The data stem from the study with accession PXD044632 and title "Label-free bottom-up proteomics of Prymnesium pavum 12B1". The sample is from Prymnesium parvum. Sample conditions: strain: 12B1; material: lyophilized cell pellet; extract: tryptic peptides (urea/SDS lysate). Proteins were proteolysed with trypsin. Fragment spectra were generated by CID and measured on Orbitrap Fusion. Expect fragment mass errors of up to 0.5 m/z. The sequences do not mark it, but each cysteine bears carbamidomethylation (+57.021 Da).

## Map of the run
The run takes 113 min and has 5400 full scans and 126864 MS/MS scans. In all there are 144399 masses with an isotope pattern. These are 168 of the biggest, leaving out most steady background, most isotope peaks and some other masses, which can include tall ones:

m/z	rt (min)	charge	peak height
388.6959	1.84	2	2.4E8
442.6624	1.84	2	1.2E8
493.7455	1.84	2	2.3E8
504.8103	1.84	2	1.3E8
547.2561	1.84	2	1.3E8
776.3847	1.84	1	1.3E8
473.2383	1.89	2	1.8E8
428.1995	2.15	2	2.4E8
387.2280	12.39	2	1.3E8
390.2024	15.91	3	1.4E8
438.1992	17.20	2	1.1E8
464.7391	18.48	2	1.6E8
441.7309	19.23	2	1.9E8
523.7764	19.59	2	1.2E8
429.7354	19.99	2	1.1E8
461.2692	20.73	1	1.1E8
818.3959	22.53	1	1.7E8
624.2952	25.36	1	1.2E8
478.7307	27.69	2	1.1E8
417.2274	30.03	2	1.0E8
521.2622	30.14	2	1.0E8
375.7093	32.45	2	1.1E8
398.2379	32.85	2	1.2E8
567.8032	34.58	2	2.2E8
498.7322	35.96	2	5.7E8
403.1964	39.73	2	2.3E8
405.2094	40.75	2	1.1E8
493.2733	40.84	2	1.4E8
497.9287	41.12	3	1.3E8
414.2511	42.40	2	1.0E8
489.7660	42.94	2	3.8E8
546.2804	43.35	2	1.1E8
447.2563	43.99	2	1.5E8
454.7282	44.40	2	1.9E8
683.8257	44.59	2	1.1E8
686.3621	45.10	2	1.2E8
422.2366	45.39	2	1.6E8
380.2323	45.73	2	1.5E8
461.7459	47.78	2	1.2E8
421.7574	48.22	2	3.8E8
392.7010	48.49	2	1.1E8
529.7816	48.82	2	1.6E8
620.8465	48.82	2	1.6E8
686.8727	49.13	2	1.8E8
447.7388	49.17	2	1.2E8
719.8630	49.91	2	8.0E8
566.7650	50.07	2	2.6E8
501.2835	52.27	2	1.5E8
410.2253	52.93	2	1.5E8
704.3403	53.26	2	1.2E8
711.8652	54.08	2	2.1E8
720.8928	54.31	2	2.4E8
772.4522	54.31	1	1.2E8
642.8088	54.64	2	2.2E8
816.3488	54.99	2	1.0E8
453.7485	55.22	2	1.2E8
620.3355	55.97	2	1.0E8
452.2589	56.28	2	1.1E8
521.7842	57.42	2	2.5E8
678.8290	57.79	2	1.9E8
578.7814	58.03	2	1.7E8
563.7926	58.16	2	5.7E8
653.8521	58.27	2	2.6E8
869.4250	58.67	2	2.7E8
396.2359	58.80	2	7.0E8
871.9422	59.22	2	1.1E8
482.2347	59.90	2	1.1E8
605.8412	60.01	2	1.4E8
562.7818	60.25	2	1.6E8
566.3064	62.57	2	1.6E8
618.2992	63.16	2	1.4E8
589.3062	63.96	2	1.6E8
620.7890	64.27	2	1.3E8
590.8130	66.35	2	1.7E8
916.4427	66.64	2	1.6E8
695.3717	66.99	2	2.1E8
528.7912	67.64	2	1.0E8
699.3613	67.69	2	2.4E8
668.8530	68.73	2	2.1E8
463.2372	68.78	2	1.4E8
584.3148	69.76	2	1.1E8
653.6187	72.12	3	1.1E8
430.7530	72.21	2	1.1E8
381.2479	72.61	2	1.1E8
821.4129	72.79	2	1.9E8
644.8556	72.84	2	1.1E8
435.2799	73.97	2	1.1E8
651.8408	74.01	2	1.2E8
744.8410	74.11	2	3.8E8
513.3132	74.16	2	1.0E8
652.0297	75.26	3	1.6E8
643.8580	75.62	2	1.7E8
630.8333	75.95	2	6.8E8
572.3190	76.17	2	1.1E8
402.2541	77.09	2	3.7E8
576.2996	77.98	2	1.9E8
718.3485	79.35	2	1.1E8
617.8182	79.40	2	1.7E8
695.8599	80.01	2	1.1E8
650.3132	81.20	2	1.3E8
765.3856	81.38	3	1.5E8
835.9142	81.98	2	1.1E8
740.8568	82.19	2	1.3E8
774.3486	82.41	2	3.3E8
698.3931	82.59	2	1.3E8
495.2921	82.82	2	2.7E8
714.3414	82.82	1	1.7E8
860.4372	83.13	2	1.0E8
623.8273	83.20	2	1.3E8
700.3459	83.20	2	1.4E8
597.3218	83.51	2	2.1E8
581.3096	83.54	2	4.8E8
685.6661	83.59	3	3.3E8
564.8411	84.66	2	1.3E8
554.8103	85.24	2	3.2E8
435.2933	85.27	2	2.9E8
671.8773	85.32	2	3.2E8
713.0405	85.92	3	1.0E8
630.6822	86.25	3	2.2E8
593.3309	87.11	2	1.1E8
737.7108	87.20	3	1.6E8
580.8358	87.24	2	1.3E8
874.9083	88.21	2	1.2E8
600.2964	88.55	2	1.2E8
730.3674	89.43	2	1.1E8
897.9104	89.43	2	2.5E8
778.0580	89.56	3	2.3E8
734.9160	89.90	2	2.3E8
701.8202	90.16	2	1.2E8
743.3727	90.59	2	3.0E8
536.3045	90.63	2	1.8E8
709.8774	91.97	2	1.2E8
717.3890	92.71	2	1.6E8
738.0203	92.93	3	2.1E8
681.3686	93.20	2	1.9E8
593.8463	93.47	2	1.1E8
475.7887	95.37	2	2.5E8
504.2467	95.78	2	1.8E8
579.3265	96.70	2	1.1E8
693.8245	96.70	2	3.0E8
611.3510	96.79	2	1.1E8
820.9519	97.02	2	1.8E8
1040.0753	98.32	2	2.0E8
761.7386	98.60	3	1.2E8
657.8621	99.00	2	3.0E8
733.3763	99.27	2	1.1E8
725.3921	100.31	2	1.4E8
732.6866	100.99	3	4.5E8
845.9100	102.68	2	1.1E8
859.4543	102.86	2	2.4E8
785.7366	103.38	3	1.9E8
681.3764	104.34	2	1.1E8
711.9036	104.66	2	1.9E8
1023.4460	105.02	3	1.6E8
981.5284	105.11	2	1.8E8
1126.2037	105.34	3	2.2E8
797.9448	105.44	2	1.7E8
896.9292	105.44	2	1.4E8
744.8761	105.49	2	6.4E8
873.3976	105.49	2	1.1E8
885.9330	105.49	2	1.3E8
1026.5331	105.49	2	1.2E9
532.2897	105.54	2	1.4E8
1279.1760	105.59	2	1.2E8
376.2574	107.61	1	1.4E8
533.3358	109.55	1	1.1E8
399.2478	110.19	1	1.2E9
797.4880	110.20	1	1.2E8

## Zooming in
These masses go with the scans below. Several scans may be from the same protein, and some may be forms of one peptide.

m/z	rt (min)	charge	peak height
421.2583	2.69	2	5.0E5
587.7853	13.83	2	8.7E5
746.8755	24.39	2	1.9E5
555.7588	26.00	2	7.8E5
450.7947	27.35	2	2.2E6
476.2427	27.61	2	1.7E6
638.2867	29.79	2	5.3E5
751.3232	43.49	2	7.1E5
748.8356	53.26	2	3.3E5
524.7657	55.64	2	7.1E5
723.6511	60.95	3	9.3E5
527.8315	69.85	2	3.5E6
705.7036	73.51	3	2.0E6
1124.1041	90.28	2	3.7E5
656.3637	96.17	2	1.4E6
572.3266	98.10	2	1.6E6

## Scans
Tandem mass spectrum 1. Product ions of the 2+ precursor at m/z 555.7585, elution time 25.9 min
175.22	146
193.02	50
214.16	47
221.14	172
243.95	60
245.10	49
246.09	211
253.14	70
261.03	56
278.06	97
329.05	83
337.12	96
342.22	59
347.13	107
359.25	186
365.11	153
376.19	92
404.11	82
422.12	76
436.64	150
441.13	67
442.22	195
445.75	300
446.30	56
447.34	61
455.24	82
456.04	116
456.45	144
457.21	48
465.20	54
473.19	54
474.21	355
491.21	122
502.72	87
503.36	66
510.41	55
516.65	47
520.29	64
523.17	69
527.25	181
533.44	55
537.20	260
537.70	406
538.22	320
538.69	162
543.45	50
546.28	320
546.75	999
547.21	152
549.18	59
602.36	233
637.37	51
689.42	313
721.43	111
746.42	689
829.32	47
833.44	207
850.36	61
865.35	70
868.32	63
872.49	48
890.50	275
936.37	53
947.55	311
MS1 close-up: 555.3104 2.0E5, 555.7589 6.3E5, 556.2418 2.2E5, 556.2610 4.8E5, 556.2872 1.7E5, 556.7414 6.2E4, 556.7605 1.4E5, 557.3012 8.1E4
Possible identities:
#1 YGGSGSQDLAR (very high, 99%)
Protein: BAAT/Acyl-CoA thioester hydrolase C-terminal domain-containing protein (AB1Y20_020829, A0AB34JVT1)
Fragment assignments: 175.22 (y1 +R), 246.09 (y2 +A), 359.25 (y3 +L), 474.21 (y4 +D), 602.36 (y5 +Q), 689.42 (y6 +S), 746.42 (y7 +G), 833.44 (y8 +S), 890.50 (y9 +G), 445.75 (y9^2), 947.55 (y10 +G), 221.14 (b2 +YG), 278.06 (b3 +G), 365.11 (b4 +S), 422.12 (b5 +G), 637.37 (b7 +SQ), 865.35 (b9 +DL), 936.37 (b10 +A), 342.22 (y3-NH3), 872.49 (y9-H2O), 347.13 (b4-H2O), 404.11 (b5-H2O), 491.21 (b6-H2O), 337.12 (a4), 546.75 (p-H2O^2)

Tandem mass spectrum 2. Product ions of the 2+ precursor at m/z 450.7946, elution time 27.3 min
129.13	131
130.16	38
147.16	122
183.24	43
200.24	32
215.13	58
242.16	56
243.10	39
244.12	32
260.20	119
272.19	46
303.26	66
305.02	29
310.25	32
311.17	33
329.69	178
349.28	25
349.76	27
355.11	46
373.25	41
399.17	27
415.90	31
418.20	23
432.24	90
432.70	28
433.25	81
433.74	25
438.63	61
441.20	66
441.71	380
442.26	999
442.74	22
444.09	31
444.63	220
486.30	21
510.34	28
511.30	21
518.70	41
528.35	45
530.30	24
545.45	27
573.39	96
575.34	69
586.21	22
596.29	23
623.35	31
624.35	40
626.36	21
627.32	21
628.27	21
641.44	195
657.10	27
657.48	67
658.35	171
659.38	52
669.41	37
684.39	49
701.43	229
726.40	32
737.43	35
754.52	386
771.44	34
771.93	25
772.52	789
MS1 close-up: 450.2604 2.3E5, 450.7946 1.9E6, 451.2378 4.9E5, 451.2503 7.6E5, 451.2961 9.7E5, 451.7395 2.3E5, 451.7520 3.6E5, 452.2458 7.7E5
Possible identities:
#1 KAQSLLLK (very high, 99%)
Protein: Glycosyl transferase family 1 domain-containing protein (AB1Y20_022322, A0AB34JJ74)
Fragment assignments: 147.16 (y1 +K), 260.20 (y2 +L), 373.25 (y3 +L), 486.30 (y4 +L), 573.39 (y5 +S), 701.43 (y6 +Q), 772.52 (y7 +A), 200.24 (b2 +KA), 528.35 (b5 +QSL), 641.44 (b6 +L), 754.52 (b7 +L), 129.13 (y1-H2O), 183.24 (b2-NH3), 310.25 (b3-H2O), 311.17 (b3-NH3), 510.34 (b5-H2O), 623.35 (b6-H2O), 624.35 (b6-NH3), 441.71 (p-H2O^2)

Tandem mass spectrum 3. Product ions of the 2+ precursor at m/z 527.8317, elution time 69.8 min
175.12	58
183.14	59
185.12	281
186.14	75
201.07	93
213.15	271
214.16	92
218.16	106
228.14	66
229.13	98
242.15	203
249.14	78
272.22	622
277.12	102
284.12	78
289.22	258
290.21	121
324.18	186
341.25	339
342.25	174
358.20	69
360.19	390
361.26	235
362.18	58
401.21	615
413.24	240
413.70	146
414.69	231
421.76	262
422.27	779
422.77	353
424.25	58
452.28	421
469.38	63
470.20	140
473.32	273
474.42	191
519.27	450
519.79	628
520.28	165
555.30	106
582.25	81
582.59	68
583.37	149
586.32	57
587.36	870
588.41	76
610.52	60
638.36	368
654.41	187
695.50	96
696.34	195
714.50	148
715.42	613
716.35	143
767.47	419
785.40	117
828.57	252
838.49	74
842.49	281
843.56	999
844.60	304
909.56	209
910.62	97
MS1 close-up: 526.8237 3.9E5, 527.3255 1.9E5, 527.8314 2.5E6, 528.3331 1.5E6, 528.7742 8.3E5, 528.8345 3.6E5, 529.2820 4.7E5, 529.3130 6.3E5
Possible identities:
#1 IVQQLLAAAK (very high, 99%)
Protein: E1 ubiquitin-activating enzyme (AB1Y20_007179, A0AB34IWQ4)
Fragment assignments: 218.16 (y2 +AK), 289.22 (y3 +A), 360.19 (y4 +A), 473.32 (y5 +L), 586.32 (y6 +L), 714.50 (y7 +Q), 358.20 (y7^2), 842.49 (y8 +Q), 421.76 (y8^2), 213.15 (b2 +IV), 341.25 (b3 +Q), 469.38 (b4 +Q), 582.25 (b5 +L), 695.50 (b6 +L), 324.18 (b3-NH3), 452.28 (b4-NH3), 185.12 (a2), 519.79 (p-NH3^2)

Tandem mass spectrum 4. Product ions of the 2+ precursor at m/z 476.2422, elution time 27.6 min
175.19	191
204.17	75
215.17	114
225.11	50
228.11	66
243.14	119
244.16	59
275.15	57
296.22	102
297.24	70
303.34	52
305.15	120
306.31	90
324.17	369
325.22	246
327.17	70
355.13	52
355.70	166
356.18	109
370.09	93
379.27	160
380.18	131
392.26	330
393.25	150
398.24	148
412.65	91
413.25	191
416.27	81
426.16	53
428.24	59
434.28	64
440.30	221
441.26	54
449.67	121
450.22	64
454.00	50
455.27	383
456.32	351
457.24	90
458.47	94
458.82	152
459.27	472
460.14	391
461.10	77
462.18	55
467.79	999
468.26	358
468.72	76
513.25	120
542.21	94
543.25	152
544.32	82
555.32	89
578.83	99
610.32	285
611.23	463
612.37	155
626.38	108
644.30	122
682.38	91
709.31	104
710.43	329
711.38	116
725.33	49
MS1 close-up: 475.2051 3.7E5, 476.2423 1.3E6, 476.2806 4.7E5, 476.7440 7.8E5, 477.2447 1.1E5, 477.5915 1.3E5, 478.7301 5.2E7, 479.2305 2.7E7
Possible identities:
#1 EIVMSSTGK (moderate, 75%)
#2 something else (very low, 25%)
Protein: E1 ubiquitin-activating enzyme (AB1Y20_007179, A0AB34IWQ4), if the peptide is right
Fragment assignments: 204.17 (y2 +GK), 305.15 (y3 +T), 392.26 (y4 +S), 610.32 (y6 +MS), 709.31 (y7 +V), 243.14 (b2 +EI), 225.11 (b2-H2O), 324.17 (b3-H2O), 455.27 (b4-H2O), 542.21 (b5-H2O), 215.17 (a2)

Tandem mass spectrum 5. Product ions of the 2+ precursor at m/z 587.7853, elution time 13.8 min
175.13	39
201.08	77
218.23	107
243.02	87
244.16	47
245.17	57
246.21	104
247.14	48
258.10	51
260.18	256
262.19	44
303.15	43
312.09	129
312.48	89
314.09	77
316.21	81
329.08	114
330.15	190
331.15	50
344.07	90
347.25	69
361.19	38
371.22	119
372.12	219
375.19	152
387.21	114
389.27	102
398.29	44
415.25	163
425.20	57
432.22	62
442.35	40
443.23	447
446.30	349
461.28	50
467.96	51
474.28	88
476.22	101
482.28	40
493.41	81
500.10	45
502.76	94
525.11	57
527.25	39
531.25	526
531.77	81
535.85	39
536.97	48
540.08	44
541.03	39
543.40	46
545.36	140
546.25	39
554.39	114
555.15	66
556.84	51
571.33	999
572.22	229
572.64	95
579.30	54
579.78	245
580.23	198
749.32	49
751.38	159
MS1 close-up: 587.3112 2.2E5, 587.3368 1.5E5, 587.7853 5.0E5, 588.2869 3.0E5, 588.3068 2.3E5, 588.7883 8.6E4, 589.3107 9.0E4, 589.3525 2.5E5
Possible identities: unknown

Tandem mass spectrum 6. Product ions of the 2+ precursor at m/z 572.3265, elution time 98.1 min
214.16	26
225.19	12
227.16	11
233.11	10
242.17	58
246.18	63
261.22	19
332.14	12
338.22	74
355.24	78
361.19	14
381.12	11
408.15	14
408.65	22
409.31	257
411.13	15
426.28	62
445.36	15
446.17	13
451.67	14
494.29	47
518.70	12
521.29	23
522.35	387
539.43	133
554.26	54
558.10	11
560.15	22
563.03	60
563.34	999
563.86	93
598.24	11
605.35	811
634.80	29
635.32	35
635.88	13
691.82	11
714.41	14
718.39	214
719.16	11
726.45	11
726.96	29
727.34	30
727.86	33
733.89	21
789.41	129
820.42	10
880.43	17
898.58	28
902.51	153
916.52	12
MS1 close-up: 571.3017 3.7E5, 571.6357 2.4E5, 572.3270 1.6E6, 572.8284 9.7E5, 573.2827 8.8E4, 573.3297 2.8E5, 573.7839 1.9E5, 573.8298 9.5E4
Possible identities:
#1 QLLALPFDAR (very high, 99%)
Protein: E1 ubiquitin-activating enzyme (AB1Y20_007179, A0AB34IWQ4)
Fragment assignments: 246.18 (y2 +AR), 605.35 (y5 +PFD), 718.39 (y6 +L), 789.41 (y7 +A), 902.51 (y8 +L), 242.17 (b2 +QL), 355.24 (b3 +L), 426.28 (b4 +A), 539.43 (b5 +L), 898.58 (b8 +PFD), 338.22 (b3-NH3), 409.31 (b4-NH3), 521.29 (b5-H2O), 522.35 (b5-NH3), 214.16 (a2), 563.34 (p-H2O^2)

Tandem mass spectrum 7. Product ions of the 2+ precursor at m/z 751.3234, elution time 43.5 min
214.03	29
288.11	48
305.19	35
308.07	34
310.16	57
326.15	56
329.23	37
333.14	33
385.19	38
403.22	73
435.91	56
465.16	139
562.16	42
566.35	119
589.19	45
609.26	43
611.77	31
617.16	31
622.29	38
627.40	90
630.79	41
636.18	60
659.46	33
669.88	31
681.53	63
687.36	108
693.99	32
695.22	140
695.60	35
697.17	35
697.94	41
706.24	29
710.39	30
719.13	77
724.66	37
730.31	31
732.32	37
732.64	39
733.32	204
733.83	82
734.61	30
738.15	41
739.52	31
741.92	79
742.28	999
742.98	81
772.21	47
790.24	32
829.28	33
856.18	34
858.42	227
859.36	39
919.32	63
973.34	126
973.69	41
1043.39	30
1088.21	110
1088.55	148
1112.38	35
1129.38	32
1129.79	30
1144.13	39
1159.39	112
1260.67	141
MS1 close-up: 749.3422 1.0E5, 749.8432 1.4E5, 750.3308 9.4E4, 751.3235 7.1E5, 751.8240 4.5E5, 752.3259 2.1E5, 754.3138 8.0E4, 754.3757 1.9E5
Possible identities:
#1 QLTADDYETCSAK (very high, 99%)
Protein: Phosphoribosyltransferase domain-containing protein (AB1Y20_018511, A0AB34JNW0)
Fragment assignments: 305.19 (y3 +SAK), 465.16 (y4 +C), 566.35 (y5 +T), 695.22 (y6 +E), 858.42 (y7 +Y), 973.34 (y8 +D), 1088.55 (y9 +D), 1159.39 (y10 +A), 1260.67 (y11 +T), 630.79 (y11^2), 687.36 (y12^2 +L), 288.11 (y3-NH3), 326.15 (b3-NH3), 627.40 (b6-NH3), 790.24 (b7-NH3), 919.32 (b8-NH3), 214.03 (a2), 742.28 (p-H2O^2), 859.36 (y7 iso1)

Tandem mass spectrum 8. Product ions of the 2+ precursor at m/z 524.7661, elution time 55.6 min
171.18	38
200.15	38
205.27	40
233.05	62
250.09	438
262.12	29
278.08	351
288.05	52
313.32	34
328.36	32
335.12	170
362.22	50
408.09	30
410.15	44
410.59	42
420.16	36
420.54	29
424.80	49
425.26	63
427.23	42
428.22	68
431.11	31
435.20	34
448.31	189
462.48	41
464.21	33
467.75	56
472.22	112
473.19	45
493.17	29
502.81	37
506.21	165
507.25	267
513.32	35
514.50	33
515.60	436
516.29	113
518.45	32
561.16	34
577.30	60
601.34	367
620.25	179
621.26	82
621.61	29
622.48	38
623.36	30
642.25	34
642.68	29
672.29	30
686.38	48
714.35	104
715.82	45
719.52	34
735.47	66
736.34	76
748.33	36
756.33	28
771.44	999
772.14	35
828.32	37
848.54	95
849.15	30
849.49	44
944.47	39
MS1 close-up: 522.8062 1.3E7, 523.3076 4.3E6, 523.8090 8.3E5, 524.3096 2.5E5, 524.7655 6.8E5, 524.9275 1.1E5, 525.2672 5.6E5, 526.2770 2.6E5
Possible identities:
#1 NYGIEPIDK (very high, 99%)
Protein: E1 ubiquitin-activating enzyme (AB1Y20_007179, A0AB34IWQ4)
Fragment assignments: 262.12 (y2 +DK), 472.22 (y4 +PI), 601.34 (y5 +E), 714.35 (y6 +I), 771.44 (y7 +G), 467.75 (y8^2 +Y), 278.08 (b2 +NY), 335.12 (b3 +G), 448.31 (b4 +I), 577.30 (b5 +E), 431.11 (b4-NH3), 250.09 (a2), 515.60 (p-H2O^2), 473.19 (y4 iso1)

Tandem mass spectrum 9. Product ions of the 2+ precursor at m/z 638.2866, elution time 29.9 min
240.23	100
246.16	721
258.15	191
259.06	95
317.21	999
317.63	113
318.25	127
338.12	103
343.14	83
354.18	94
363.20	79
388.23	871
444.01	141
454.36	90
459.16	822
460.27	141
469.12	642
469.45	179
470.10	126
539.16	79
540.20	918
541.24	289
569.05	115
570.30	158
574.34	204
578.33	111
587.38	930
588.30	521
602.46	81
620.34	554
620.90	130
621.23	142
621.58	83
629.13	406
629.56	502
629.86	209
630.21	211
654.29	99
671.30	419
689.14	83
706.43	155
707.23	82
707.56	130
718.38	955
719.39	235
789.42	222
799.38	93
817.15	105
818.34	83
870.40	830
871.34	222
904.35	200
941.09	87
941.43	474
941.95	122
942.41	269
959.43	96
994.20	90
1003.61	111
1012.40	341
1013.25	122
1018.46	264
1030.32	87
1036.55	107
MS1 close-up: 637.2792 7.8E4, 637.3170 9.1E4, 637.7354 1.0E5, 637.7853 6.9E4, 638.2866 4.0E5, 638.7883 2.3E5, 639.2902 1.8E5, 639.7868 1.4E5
Possible identities:
#1 EQNDAMQAAAAR (very high, 99%)
Protein: beta-glucosidase (AB1Y20_003841, A0AB34J8F0)
Fragment assignments: 246.16 (y2 +AR), 317.21 (y3 +A), 388.23 (y4 +A), 587.38 (y6 +QA), 718.38 (y7 +M), 789.42 (y8 +A), 904.35 (y9 +D), 1018.46 (y10 +N), 258.15 (b2 +EQ), 959.43 (b9), 570.30 (y6-NH3), 354.18 (b3-H2O), 469.12 (b4-H2O), 540.20 (b5-H2O), 671.30 (b6-H2O), 799.38 (b7-H2O), 941.43 (b9-H2O), 1012.40 (b10-H2O), 459.16 (y5 or a4), 629.56 (p-H2O^2), 719.39 (y7 iso1), 1013.25 (b10-H2O iso1)

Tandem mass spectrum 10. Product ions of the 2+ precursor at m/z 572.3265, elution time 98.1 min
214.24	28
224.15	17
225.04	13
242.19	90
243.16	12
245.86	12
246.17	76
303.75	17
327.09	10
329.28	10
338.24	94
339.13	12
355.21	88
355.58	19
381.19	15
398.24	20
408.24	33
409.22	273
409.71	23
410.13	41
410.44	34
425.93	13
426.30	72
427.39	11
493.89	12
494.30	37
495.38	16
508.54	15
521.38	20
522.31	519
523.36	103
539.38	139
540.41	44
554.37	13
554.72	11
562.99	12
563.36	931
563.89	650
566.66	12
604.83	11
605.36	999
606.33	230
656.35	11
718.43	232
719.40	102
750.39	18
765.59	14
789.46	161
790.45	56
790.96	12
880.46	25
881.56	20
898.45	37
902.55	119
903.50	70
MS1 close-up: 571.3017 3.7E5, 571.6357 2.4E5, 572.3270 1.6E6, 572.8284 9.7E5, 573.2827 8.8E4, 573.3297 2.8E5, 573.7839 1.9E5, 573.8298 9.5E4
Same precursor as scan 6 and at about the same time. Shared peaks include scan 6's b4, b5, b8, y2, y5, y6, y7 and y8.
Possible identities:
#1 QLLALPFDAR (very high, 99%)
Protein: E1 ubiquitin-activating enzyme (AB1Y20_007179, A0AB34IWQ4)
Fragment assignments: 246.17 (y2 +AR), 605.36 (y5 +PFD), 718.43 (y6 +L), 789.46 (y7 +A), 902.55 (y8 +L), 242.19 (b2 +QL), 355.21 (b3 +L), 426.30 (b4 +A), 539.38 (b5 +L), 898.45 (b8 +PFD), 338.24 (b3-NH3), 408.24 (b4-H2O), 409.22 (b4-NH3), 521.38 (b5-H2O), 522.31 (b5-NH3), 880.46 (b8-H2O), 214.24 (a2), 398.24 (a4), 563.36 (p-H2O^2), 427.39 (b4 iso1), 523.36 (b5-NH3 iso1), 540.41 (b5 iso1), 606.33 (y5 iso1), 719.40 (y6 iso1), 790.45 (y7 iso1), 903.50 (y8 iso1)

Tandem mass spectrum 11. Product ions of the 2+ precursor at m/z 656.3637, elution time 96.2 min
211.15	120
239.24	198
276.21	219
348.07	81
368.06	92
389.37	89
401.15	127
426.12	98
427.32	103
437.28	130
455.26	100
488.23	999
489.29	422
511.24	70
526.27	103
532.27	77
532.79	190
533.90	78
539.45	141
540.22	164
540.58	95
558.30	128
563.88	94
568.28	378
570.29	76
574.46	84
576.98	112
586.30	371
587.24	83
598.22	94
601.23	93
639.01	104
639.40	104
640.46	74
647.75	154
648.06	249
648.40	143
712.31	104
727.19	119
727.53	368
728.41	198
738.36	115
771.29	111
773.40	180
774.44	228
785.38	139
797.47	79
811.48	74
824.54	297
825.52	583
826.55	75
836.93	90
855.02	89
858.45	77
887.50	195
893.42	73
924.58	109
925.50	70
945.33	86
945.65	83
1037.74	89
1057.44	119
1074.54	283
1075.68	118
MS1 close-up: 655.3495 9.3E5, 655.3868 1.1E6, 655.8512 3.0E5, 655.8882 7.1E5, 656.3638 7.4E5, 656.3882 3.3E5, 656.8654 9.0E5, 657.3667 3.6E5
Possible identities:
#1 AALGLLDGLPDTR (high, 90%)
Protein: beta-glucosidase (AB1Y20_003841, A0AB34J8F0)
Fragment assignments: 276.21 (y2 +TR), 488.23 (y4 +PD), 601.23 (y5 +L), 773.40 (y7 +DG), 539.45 (b6), 824.54 (b9 +DGL), 489.29 (y4 iso1)

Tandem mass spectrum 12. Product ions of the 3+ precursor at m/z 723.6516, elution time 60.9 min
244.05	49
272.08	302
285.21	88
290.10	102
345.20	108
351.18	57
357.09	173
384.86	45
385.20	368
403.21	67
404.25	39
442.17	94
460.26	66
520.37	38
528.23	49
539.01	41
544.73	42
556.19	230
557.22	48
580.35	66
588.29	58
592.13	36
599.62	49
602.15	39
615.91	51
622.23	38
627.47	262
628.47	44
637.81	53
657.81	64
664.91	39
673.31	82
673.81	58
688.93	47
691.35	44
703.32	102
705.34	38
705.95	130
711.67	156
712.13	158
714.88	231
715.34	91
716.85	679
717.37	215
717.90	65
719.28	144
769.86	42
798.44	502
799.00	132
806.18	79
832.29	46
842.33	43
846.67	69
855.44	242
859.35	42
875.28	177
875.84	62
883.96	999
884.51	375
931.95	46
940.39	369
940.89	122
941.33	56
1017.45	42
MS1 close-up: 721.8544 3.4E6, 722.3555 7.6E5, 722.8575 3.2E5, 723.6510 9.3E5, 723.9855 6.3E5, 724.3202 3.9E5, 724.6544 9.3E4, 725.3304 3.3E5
Possible identities:
#1 ECIGNYSADAQKEDQDLGR (very high, 99%)
Protein: EFHB C-terminal EF-hand domain-containing protein (AB1Y20_023130, A0AB34JDV2)
Fragment assignments: 345.20 (y3 +LGR), 588.29 (y5 +QD), 703.32 (y6 +D), 832.29 (y7 +E), 544.73 (y9^2 +QK), 580.35 (y10^2 +A), 637.81 (y11^2 +D), 673.31 (y12^2 +A), 716.85 (y13^2 +S), 798.44 (y14^2 +Y), 883.96 (y16^2 +GN), 940.39 (y17^2 +I), 627.47 (y17^3), 290.10 (b2 +EC), 403.21 (b3 +I), 272.08 (b2-H2O), 385.20 (b3-H2O), 556.19 (b5-H2O), 719.28 (b6-H2O), 442.17 (b4-H2O or y4-H2O), 855.44 (y15^2 or b15^2)

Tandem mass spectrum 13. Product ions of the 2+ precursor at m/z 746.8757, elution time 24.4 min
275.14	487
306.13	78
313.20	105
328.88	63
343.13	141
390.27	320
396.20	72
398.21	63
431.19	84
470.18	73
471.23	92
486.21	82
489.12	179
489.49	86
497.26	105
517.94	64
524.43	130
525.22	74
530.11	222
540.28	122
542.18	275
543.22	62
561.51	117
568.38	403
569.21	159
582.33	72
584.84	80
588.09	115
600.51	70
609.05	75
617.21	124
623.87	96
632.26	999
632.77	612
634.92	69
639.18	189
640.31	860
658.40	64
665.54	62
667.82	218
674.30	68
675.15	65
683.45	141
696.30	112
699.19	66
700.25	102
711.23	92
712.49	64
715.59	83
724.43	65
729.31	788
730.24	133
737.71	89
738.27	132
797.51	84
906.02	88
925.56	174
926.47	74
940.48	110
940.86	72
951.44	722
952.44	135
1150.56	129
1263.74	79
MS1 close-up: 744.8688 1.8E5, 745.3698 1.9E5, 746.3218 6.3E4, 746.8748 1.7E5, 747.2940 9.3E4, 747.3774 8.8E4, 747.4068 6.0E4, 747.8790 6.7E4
Possible identities:
#1 SAAPSQPSAQPQPAR (very high, 99%)
Protein: Centrosomal protein of 162 kDa (AB1Y20_006946, A0AB34IZG7)
Fragment assignments: 343.13 (y3 +PAR), 471.23 (y4 +Q), 568.38 (y5 +P), 696.30 (y6 +Q), 951.44 (y9 +PSA), 540.28 (y10^2 +Q), 1263.74 (y12 +PS), 632.26 (y12^2), 667.82 (y13^2 +A), 542.18 (b6), 639.18 (b7 +P), 797.51 (b9 +SA), 925.56 (b10 +Q), 1150.56 (b12 +PQ), 396.20 (b5-H2O), 737.71 (p-H2O^2), 543.22 (b6 iso1), 569.21 (y5 iso1), 926.47 (b10 iso1), 952.44 (y9 iso1)

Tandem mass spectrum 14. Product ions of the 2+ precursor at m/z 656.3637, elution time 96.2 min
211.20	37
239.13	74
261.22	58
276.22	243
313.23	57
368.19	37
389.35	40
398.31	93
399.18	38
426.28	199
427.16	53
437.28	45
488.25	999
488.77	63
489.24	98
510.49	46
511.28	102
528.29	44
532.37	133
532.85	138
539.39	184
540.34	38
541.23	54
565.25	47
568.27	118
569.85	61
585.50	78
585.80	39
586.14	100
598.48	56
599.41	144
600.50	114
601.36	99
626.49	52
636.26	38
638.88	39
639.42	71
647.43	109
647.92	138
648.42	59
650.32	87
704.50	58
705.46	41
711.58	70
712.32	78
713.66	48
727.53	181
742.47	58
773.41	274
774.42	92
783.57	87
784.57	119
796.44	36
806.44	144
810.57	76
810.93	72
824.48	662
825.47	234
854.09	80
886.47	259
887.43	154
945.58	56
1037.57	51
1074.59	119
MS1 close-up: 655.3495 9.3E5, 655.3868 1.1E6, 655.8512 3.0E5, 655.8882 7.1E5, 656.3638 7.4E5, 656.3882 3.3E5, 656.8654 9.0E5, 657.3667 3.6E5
Same precursor as scan 11 and at about the same time. Shared peaks include scan 11's b6, b9, y2, y4, y5 and y7.
Possible identities:
#1 AALGLLDGLPDTR (very high, 99%)
Protein: beta-glucosidase (AB1Y20_003841, A0AB34J8F0)
Fragment assignments: 276.22 (y2 +TR), 488.25 (y4 +PD), 601.36 (y5 +L), 773.41 (y7 +DG), 886.47 (y8 +L), 585.50 (y11^2 +LGL), 313.23 (b4), 426.28 (b5 +L), 539.39 (b6 +L), 824.48 (b9 +DGL), 806.44 (b9-H2O), 398.31 (a5), 626.49 (a7), 647.43 (p-H2O^2), 427.16 (b5 iso1), 540.34 (b6 iso1), 774.42 (y7 iso1), 825.47 (b9 iso1), 887.43 (y8 iso1)

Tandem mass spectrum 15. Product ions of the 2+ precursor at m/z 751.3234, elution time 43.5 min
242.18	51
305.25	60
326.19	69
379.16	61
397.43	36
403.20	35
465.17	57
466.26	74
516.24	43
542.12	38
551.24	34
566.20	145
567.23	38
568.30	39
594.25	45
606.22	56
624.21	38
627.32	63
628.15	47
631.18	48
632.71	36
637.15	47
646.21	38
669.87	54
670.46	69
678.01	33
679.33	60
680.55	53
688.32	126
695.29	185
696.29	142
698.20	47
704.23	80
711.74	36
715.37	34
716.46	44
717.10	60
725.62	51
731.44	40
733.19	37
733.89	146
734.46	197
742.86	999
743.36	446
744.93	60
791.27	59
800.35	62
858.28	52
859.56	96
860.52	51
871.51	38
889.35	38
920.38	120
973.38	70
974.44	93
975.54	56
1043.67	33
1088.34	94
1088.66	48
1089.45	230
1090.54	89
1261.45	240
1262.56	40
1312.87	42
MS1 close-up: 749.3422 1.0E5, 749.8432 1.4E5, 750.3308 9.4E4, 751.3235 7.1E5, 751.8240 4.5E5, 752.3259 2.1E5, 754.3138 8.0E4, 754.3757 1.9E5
The same precursor as scan 7 and at about the same time. Recurring here: that scan's y3, y4, y5, y6, y7, y8 and y9.
Possible identities:
#1 QLTADDYETCSAK (very high, 99%)
Protein: Phosphoribosyltransferase domain-containing protein (AB1Y20_018511, A0AB34JNW0)
Fragment assignments: 305.25 (y3 +SAK), 465.17 (y4 +C), 566.20 (y5 +T), 695.29 (y6 +E), 858.28 (y7 +Y), 973.38 (y8 +D), 1088.34 (y9 +D), 242.18 (b2 +QL), 326.19 (b3-NH3), 627.32 (b6-NH3), 567.23 (y5 iso1)

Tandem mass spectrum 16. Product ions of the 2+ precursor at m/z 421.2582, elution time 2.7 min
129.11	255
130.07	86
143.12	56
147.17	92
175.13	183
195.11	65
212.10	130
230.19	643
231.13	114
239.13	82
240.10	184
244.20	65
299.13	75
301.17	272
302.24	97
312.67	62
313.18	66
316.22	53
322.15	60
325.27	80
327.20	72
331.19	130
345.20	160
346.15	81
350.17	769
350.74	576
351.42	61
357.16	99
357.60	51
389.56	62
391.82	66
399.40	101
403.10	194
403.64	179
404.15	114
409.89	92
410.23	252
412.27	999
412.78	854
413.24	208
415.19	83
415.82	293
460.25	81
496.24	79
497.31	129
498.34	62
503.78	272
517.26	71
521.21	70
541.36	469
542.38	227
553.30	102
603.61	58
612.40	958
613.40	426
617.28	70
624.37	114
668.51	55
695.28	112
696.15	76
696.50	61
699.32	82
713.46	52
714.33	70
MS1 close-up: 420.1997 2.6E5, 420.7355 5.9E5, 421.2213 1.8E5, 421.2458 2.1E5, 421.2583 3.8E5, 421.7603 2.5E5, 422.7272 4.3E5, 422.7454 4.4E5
Possible identities:
#1 TKAPVPTK (high, 95%)
Protein: RCC1-like domain-containing protein (AB1Y20_010152, A0AB34K6C9)
Fragment assignments: 147.17 (y1 +K), 345.20 (y3 +PT), 541.36 (y5 +PV), 612.40 (y6 +A), 230.19 (b2 +TK), 301.17 (b3 +A), 497.31 (b5 +PV), 695.28 (b7 +PT), 129.11 (y1-H2O), 327.20 (y3-H2O), 212.10 (b2-H2O), 412.27 (p-H2O^2), 542.38 (y5 iso1), 613.40 (y6 iso1)

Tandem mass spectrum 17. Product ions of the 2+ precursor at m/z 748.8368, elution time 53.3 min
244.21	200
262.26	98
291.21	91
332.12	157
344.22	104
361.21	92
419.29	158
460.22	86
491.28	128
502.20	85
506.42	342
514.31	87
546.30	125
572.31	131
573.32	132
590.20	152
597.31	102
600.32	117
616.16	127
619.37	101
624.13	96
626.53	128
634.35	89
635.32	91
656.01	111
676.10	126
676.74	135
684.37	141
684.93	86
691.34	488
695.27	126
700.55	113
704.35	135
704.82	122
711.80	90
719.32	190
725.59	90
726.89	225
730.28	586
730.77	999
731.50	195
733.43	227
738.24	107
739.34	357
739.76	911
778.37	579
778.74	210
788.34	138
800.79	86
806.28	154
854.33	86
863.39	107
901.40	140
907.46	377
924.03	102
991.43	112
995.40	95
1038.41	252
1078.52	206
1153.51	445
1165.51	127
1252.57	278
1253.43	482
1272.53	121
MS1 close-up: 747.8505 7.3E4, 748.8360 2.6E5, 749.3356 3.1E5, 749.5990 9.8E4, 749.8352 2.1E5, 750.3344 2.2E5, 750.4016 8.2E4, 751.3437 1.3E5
Possible identities:
#1 LMVDMESGGASSNAK (very high, 99%)
Protein: Sugar phosphate transporter domain-containing protein (AB1Y20_001909, A0AB34J7K2)
Fragment assignments: 332.12 (y3 +NAK), 419.29 (y4 +S), 506.42 (y5 +S), 634.35 (y7 +GA), 691.34 (y8 +G), 778.37 (y9 +S), 907.46 (y10 +E), 1038.41 (y11 +M), 1153.51 (y12 +D), 1252.57 (y13 +V), 344.22 (b3 +LMV), 590.20 (b5 +DM), 719.32 (b6 +E), 806.28 (b7 +S), 863.39 (b8 +G), 991.43 (b10 +GA), 1078.52 (b11 +S), 1165.51 (b12 +S), 572.31 (b5-H2O), 788.34 (b7-H2O), 739.76 (p-H2O^2)

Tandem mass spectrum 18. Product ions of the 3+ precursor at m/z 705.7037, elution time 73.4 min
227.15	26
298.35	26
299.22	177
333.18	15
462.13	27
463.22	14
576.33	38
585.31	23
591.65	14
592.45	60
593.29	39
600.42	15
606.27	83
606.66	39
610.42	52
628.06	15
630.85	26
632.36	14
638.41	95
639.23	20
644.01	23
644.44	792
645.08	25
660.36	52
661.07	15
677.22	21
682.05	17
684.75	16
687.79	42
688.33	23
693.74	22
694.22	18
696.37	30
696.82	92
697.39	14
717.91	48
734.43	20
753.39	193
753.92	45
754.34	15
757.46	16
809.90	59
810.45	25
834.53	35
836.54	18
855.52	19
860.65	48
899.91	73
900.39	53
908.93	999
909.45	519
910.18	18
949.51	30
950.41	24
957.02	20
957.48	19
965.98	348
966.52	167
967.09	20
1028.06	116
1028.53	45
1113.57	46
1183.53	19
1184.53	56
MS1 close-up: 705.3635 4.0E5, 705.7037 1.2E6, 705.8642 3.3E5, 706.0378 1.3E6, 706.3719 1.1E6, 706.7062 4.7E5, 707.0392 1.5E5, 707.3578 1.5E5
Possible identities:
#1 ALNPTLADDYQRPSVVVEK (high, 90%)
Protein: EFHB C-terminal EF-hand domain-containing protein (AB1Y20_023130, A0AB34JDV2)
Fragment assignments: 717.91 (y12^2), 753.39 (y13^2 +A), 809.90 (y14^2 +L), 860.65 (y15^2 +T), 908.93 (y16^2 +P), 606.27 (y16^3), 965.98 (y17^2 +N), 644.44 (y17^3), 299.22 (b3 +ALN), 610.42 (b6 +PTL), 638.41 (y17-H2O^3), 592.45 (b6-H2O)

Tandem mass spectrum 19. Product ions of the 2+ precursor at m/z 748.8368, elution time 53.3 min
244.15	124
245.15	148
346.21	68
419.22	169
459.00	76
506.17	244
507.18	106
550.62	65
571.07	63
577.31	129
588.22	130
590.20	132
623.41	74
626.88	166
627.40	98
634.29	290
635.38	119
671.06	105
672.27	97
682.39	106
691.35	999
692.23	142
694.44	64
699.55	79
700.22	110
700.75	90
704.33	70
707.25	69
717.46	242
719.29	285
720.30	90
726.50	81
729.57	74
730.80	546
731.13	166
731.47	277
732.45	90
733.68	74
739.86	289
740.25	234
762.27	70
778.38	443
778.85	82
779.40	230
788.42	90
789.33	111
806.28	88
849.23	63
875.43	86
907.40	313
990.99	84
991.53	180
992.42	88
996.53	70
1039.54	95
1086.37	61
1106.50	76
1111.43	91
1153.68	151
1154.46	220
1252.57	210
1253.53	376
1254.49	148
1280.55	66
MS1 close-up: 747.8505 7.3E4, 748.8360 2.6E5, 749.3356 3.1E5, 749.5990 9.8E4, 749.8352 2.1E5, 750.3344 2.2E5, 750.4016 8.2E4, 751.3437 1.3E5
Same precursor as scan 17 and at about the same time. Shared peaks include that scan's b10, y4, y5, y7, y8, y9, y10 and y13.
Possible identities:
#1 LMVDMESGGASSNAK (very high, 99%)
Protein: Sugar phosphate transporter domain-containing protein (AB1Y20_001909, A0AB34J7K2)
Fragment assignments: 419.22 (y4), 506.17 (y5 +S), 577.31 (y6 +A), 634.29 (y7 +G), 691.35 (y8 +G), 346.21 (y8^2), 778.38 (y9 +S), 907.40 (y10 +E), 1252.57 (y13 +VDM), 626.88 (y13^2), 245.15 (b2 +LM), 590.20 (b5 +VDM), 719.29 (b6 +E), 806.28 (b7 +S), 991.53 (b10 +GGA), 788.42 (b7-H2O), 739.86 (p-H2O^2), 507.18 (y5 iso1), 635.38 (y7 iso1), 692.23 (y8 iso1), 720.30 (b6 iso1), 992.42 (b10 iso1)

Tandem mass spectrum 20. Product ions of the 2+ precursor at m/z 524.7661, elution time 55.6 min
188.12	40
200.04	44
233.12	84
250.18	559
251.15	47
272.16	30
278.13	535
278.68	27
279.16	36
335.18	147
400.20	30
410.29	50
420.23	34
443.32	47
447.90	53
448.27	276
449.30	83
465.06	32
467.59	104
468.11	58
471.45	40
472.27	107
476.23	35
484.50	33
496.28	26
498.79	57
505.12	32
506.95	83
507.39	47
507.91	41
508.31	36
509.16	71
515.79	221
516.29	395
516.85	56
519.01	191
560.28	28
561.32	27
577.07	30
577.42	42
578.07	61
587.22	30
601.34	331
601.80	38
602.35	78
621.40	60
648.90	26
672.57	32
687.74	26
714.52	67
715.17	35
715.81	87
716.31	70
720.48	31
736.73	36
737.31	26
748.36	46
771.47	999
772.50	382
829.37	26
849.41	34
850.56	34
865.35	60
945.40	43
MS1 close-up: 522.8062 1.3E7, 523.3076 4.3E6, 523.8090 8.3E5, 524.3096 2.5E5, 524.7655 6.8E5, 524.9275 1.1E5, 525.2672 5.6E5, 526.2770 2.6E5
Same precursor as scan 8 and at about the same time. Shared peaks include scan 8's b3, b4, b5, y4, y5, y6, y7 and y8^2.
Possible identities:
#1 NYGIEPIDK (very high, 99%)
Protein: E1 ubiquitin-activating enzyme (AB1Y20_007179, A0AB34IWQ4)
Fragment assignments: 472.27 (y4), 601.34 (y5 +E), 714.52 (y6 +I), 771.47 (y7 +G), 467.59 (y8^2 +Y), 278.13 (b2 +NY), 335.18 (b3 +G), 448.27 (b4 +I), 577.42 (b5 +E), 560.28 (b5-NH3), 250.18 (a2), 420.23 (a4), 515.79 (p-H2O^2), 449.30 (b4 iso1), 772.50 (y7 iso1)

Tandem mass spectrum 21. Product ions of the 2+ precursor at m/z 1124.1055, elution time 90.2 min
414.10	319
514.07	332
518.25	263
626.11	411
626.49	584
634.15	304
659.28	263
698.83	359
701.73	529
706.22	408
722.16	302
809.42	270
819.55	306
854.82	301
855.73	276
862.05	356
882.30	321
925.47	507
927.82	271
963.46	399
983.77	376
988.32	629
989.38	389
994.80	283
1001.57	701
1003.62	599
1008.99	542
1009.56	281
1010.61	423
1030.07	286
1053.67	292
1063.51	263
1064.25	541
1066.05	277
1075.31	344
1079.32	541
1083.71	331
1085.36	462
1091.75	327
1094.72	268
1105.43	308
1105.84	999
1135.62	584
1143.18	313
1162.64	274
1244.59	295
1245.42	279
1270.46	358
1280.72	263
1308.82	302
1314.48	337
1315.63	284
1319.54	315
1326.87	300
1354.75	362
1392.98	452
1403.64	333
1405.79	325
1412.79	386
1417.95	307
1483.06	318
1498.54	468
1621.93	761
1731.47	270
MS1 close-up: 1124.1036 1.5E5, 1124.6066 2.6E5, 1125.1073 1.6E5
Possible identities: no reliable match

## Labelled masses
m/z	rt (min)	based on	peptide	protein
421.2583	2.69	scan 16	TKAPVPTK	RCC1-like domain-containing protein (A0AB34K6C9)
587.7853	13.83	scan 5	unlabelled	-
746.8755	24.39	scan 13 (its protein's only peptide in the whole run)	SAAPSQPSAQPQPAR	Centrosomal protein of 162 kDa (A0AB34IZG7) (rests on one peptide)
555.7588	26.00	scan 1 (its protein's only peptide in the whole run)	YGGSGSQDLAR	BAAT/Acyl-CoA thioester hydrolase C-terminal domain-containing protein (A0AB34JVT1) (rests on one peptide)
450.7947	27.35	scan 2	KAQSLLLK	Glycosyl transferase family 1 domain-containing protein (A0AB34JJ74)
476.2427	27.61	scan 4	EIVMSSTGK (uncertain)	E1 ubiquitin-activating enzyme (A0AB34IWQ4), if the peptide is right
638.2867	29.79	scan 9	EQNDAMQAAAAR	beta-glucosidase (A0AB34J8F0)
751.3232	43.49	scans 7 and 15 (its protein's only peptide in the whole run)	QLTADDYETCSAK	Phosphoribosyltransferase domain-containing protein (A0AB34JNW0) (rests on one peptide)
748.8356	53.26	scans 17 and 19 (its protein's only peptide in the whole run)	LMVDMESGGASSNAK	Sugar phosphate transporter domain-containing protein (A0AB34J7K2) (rests on one peptide)
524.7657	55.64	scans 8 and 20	NYGIEPIDK	E1 ubiquitin-activating enzyme (A0AB34IWQ4)
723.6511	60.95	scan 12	ECIGNYSADAQKEDQDLGR	EFHB C-terminal EF-hand domain-containing protein (A0AB34JDV2)
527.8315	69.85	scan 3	IVQQLLAAAK	E1 ubiquitin-activating enzyme (A0AB34IWQ4)
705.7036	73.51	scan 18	ALNPTLADDYQRPSVVVEK	EFHB C-terminal EF-hand domain-containing protein (A0AB34JDV2)
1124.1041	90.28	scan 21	unlabelled	-
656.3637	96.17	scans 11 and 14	AALGLLDGLPDTR	beta-glucosidase (A0AB34J8F0)
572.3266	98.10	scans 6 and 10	QLLALPFDAR	E1 ubiquitin-activating enzyme (A0AB34IWQ4)

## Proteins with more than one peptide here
- Scans 3, 6, 8, 10 and 20: 3 peptides of E1 ubiquitin-activating enzyme (AB1Y20_007179, A0AB34IWQ4). These scans cover residues 854-863, 899-907 and 939-948 of its 1103 residues. Scan 4 may belong here too.
- Scans 9, 11 and 14: 2 peptides of beta-glucosidase (AB1Y20_003841, A0AB34J8F0). These scans cover residues 104-115 and 399-411 of its 655 residues.
- Scans 12 and 18: 2 peptides of EFHB C-terminal EF-hand domain-containing protein (AB1Y20_023130, A0AB34JDV2). These scans cover residues 220-238 and 284-302 of its 420 residues.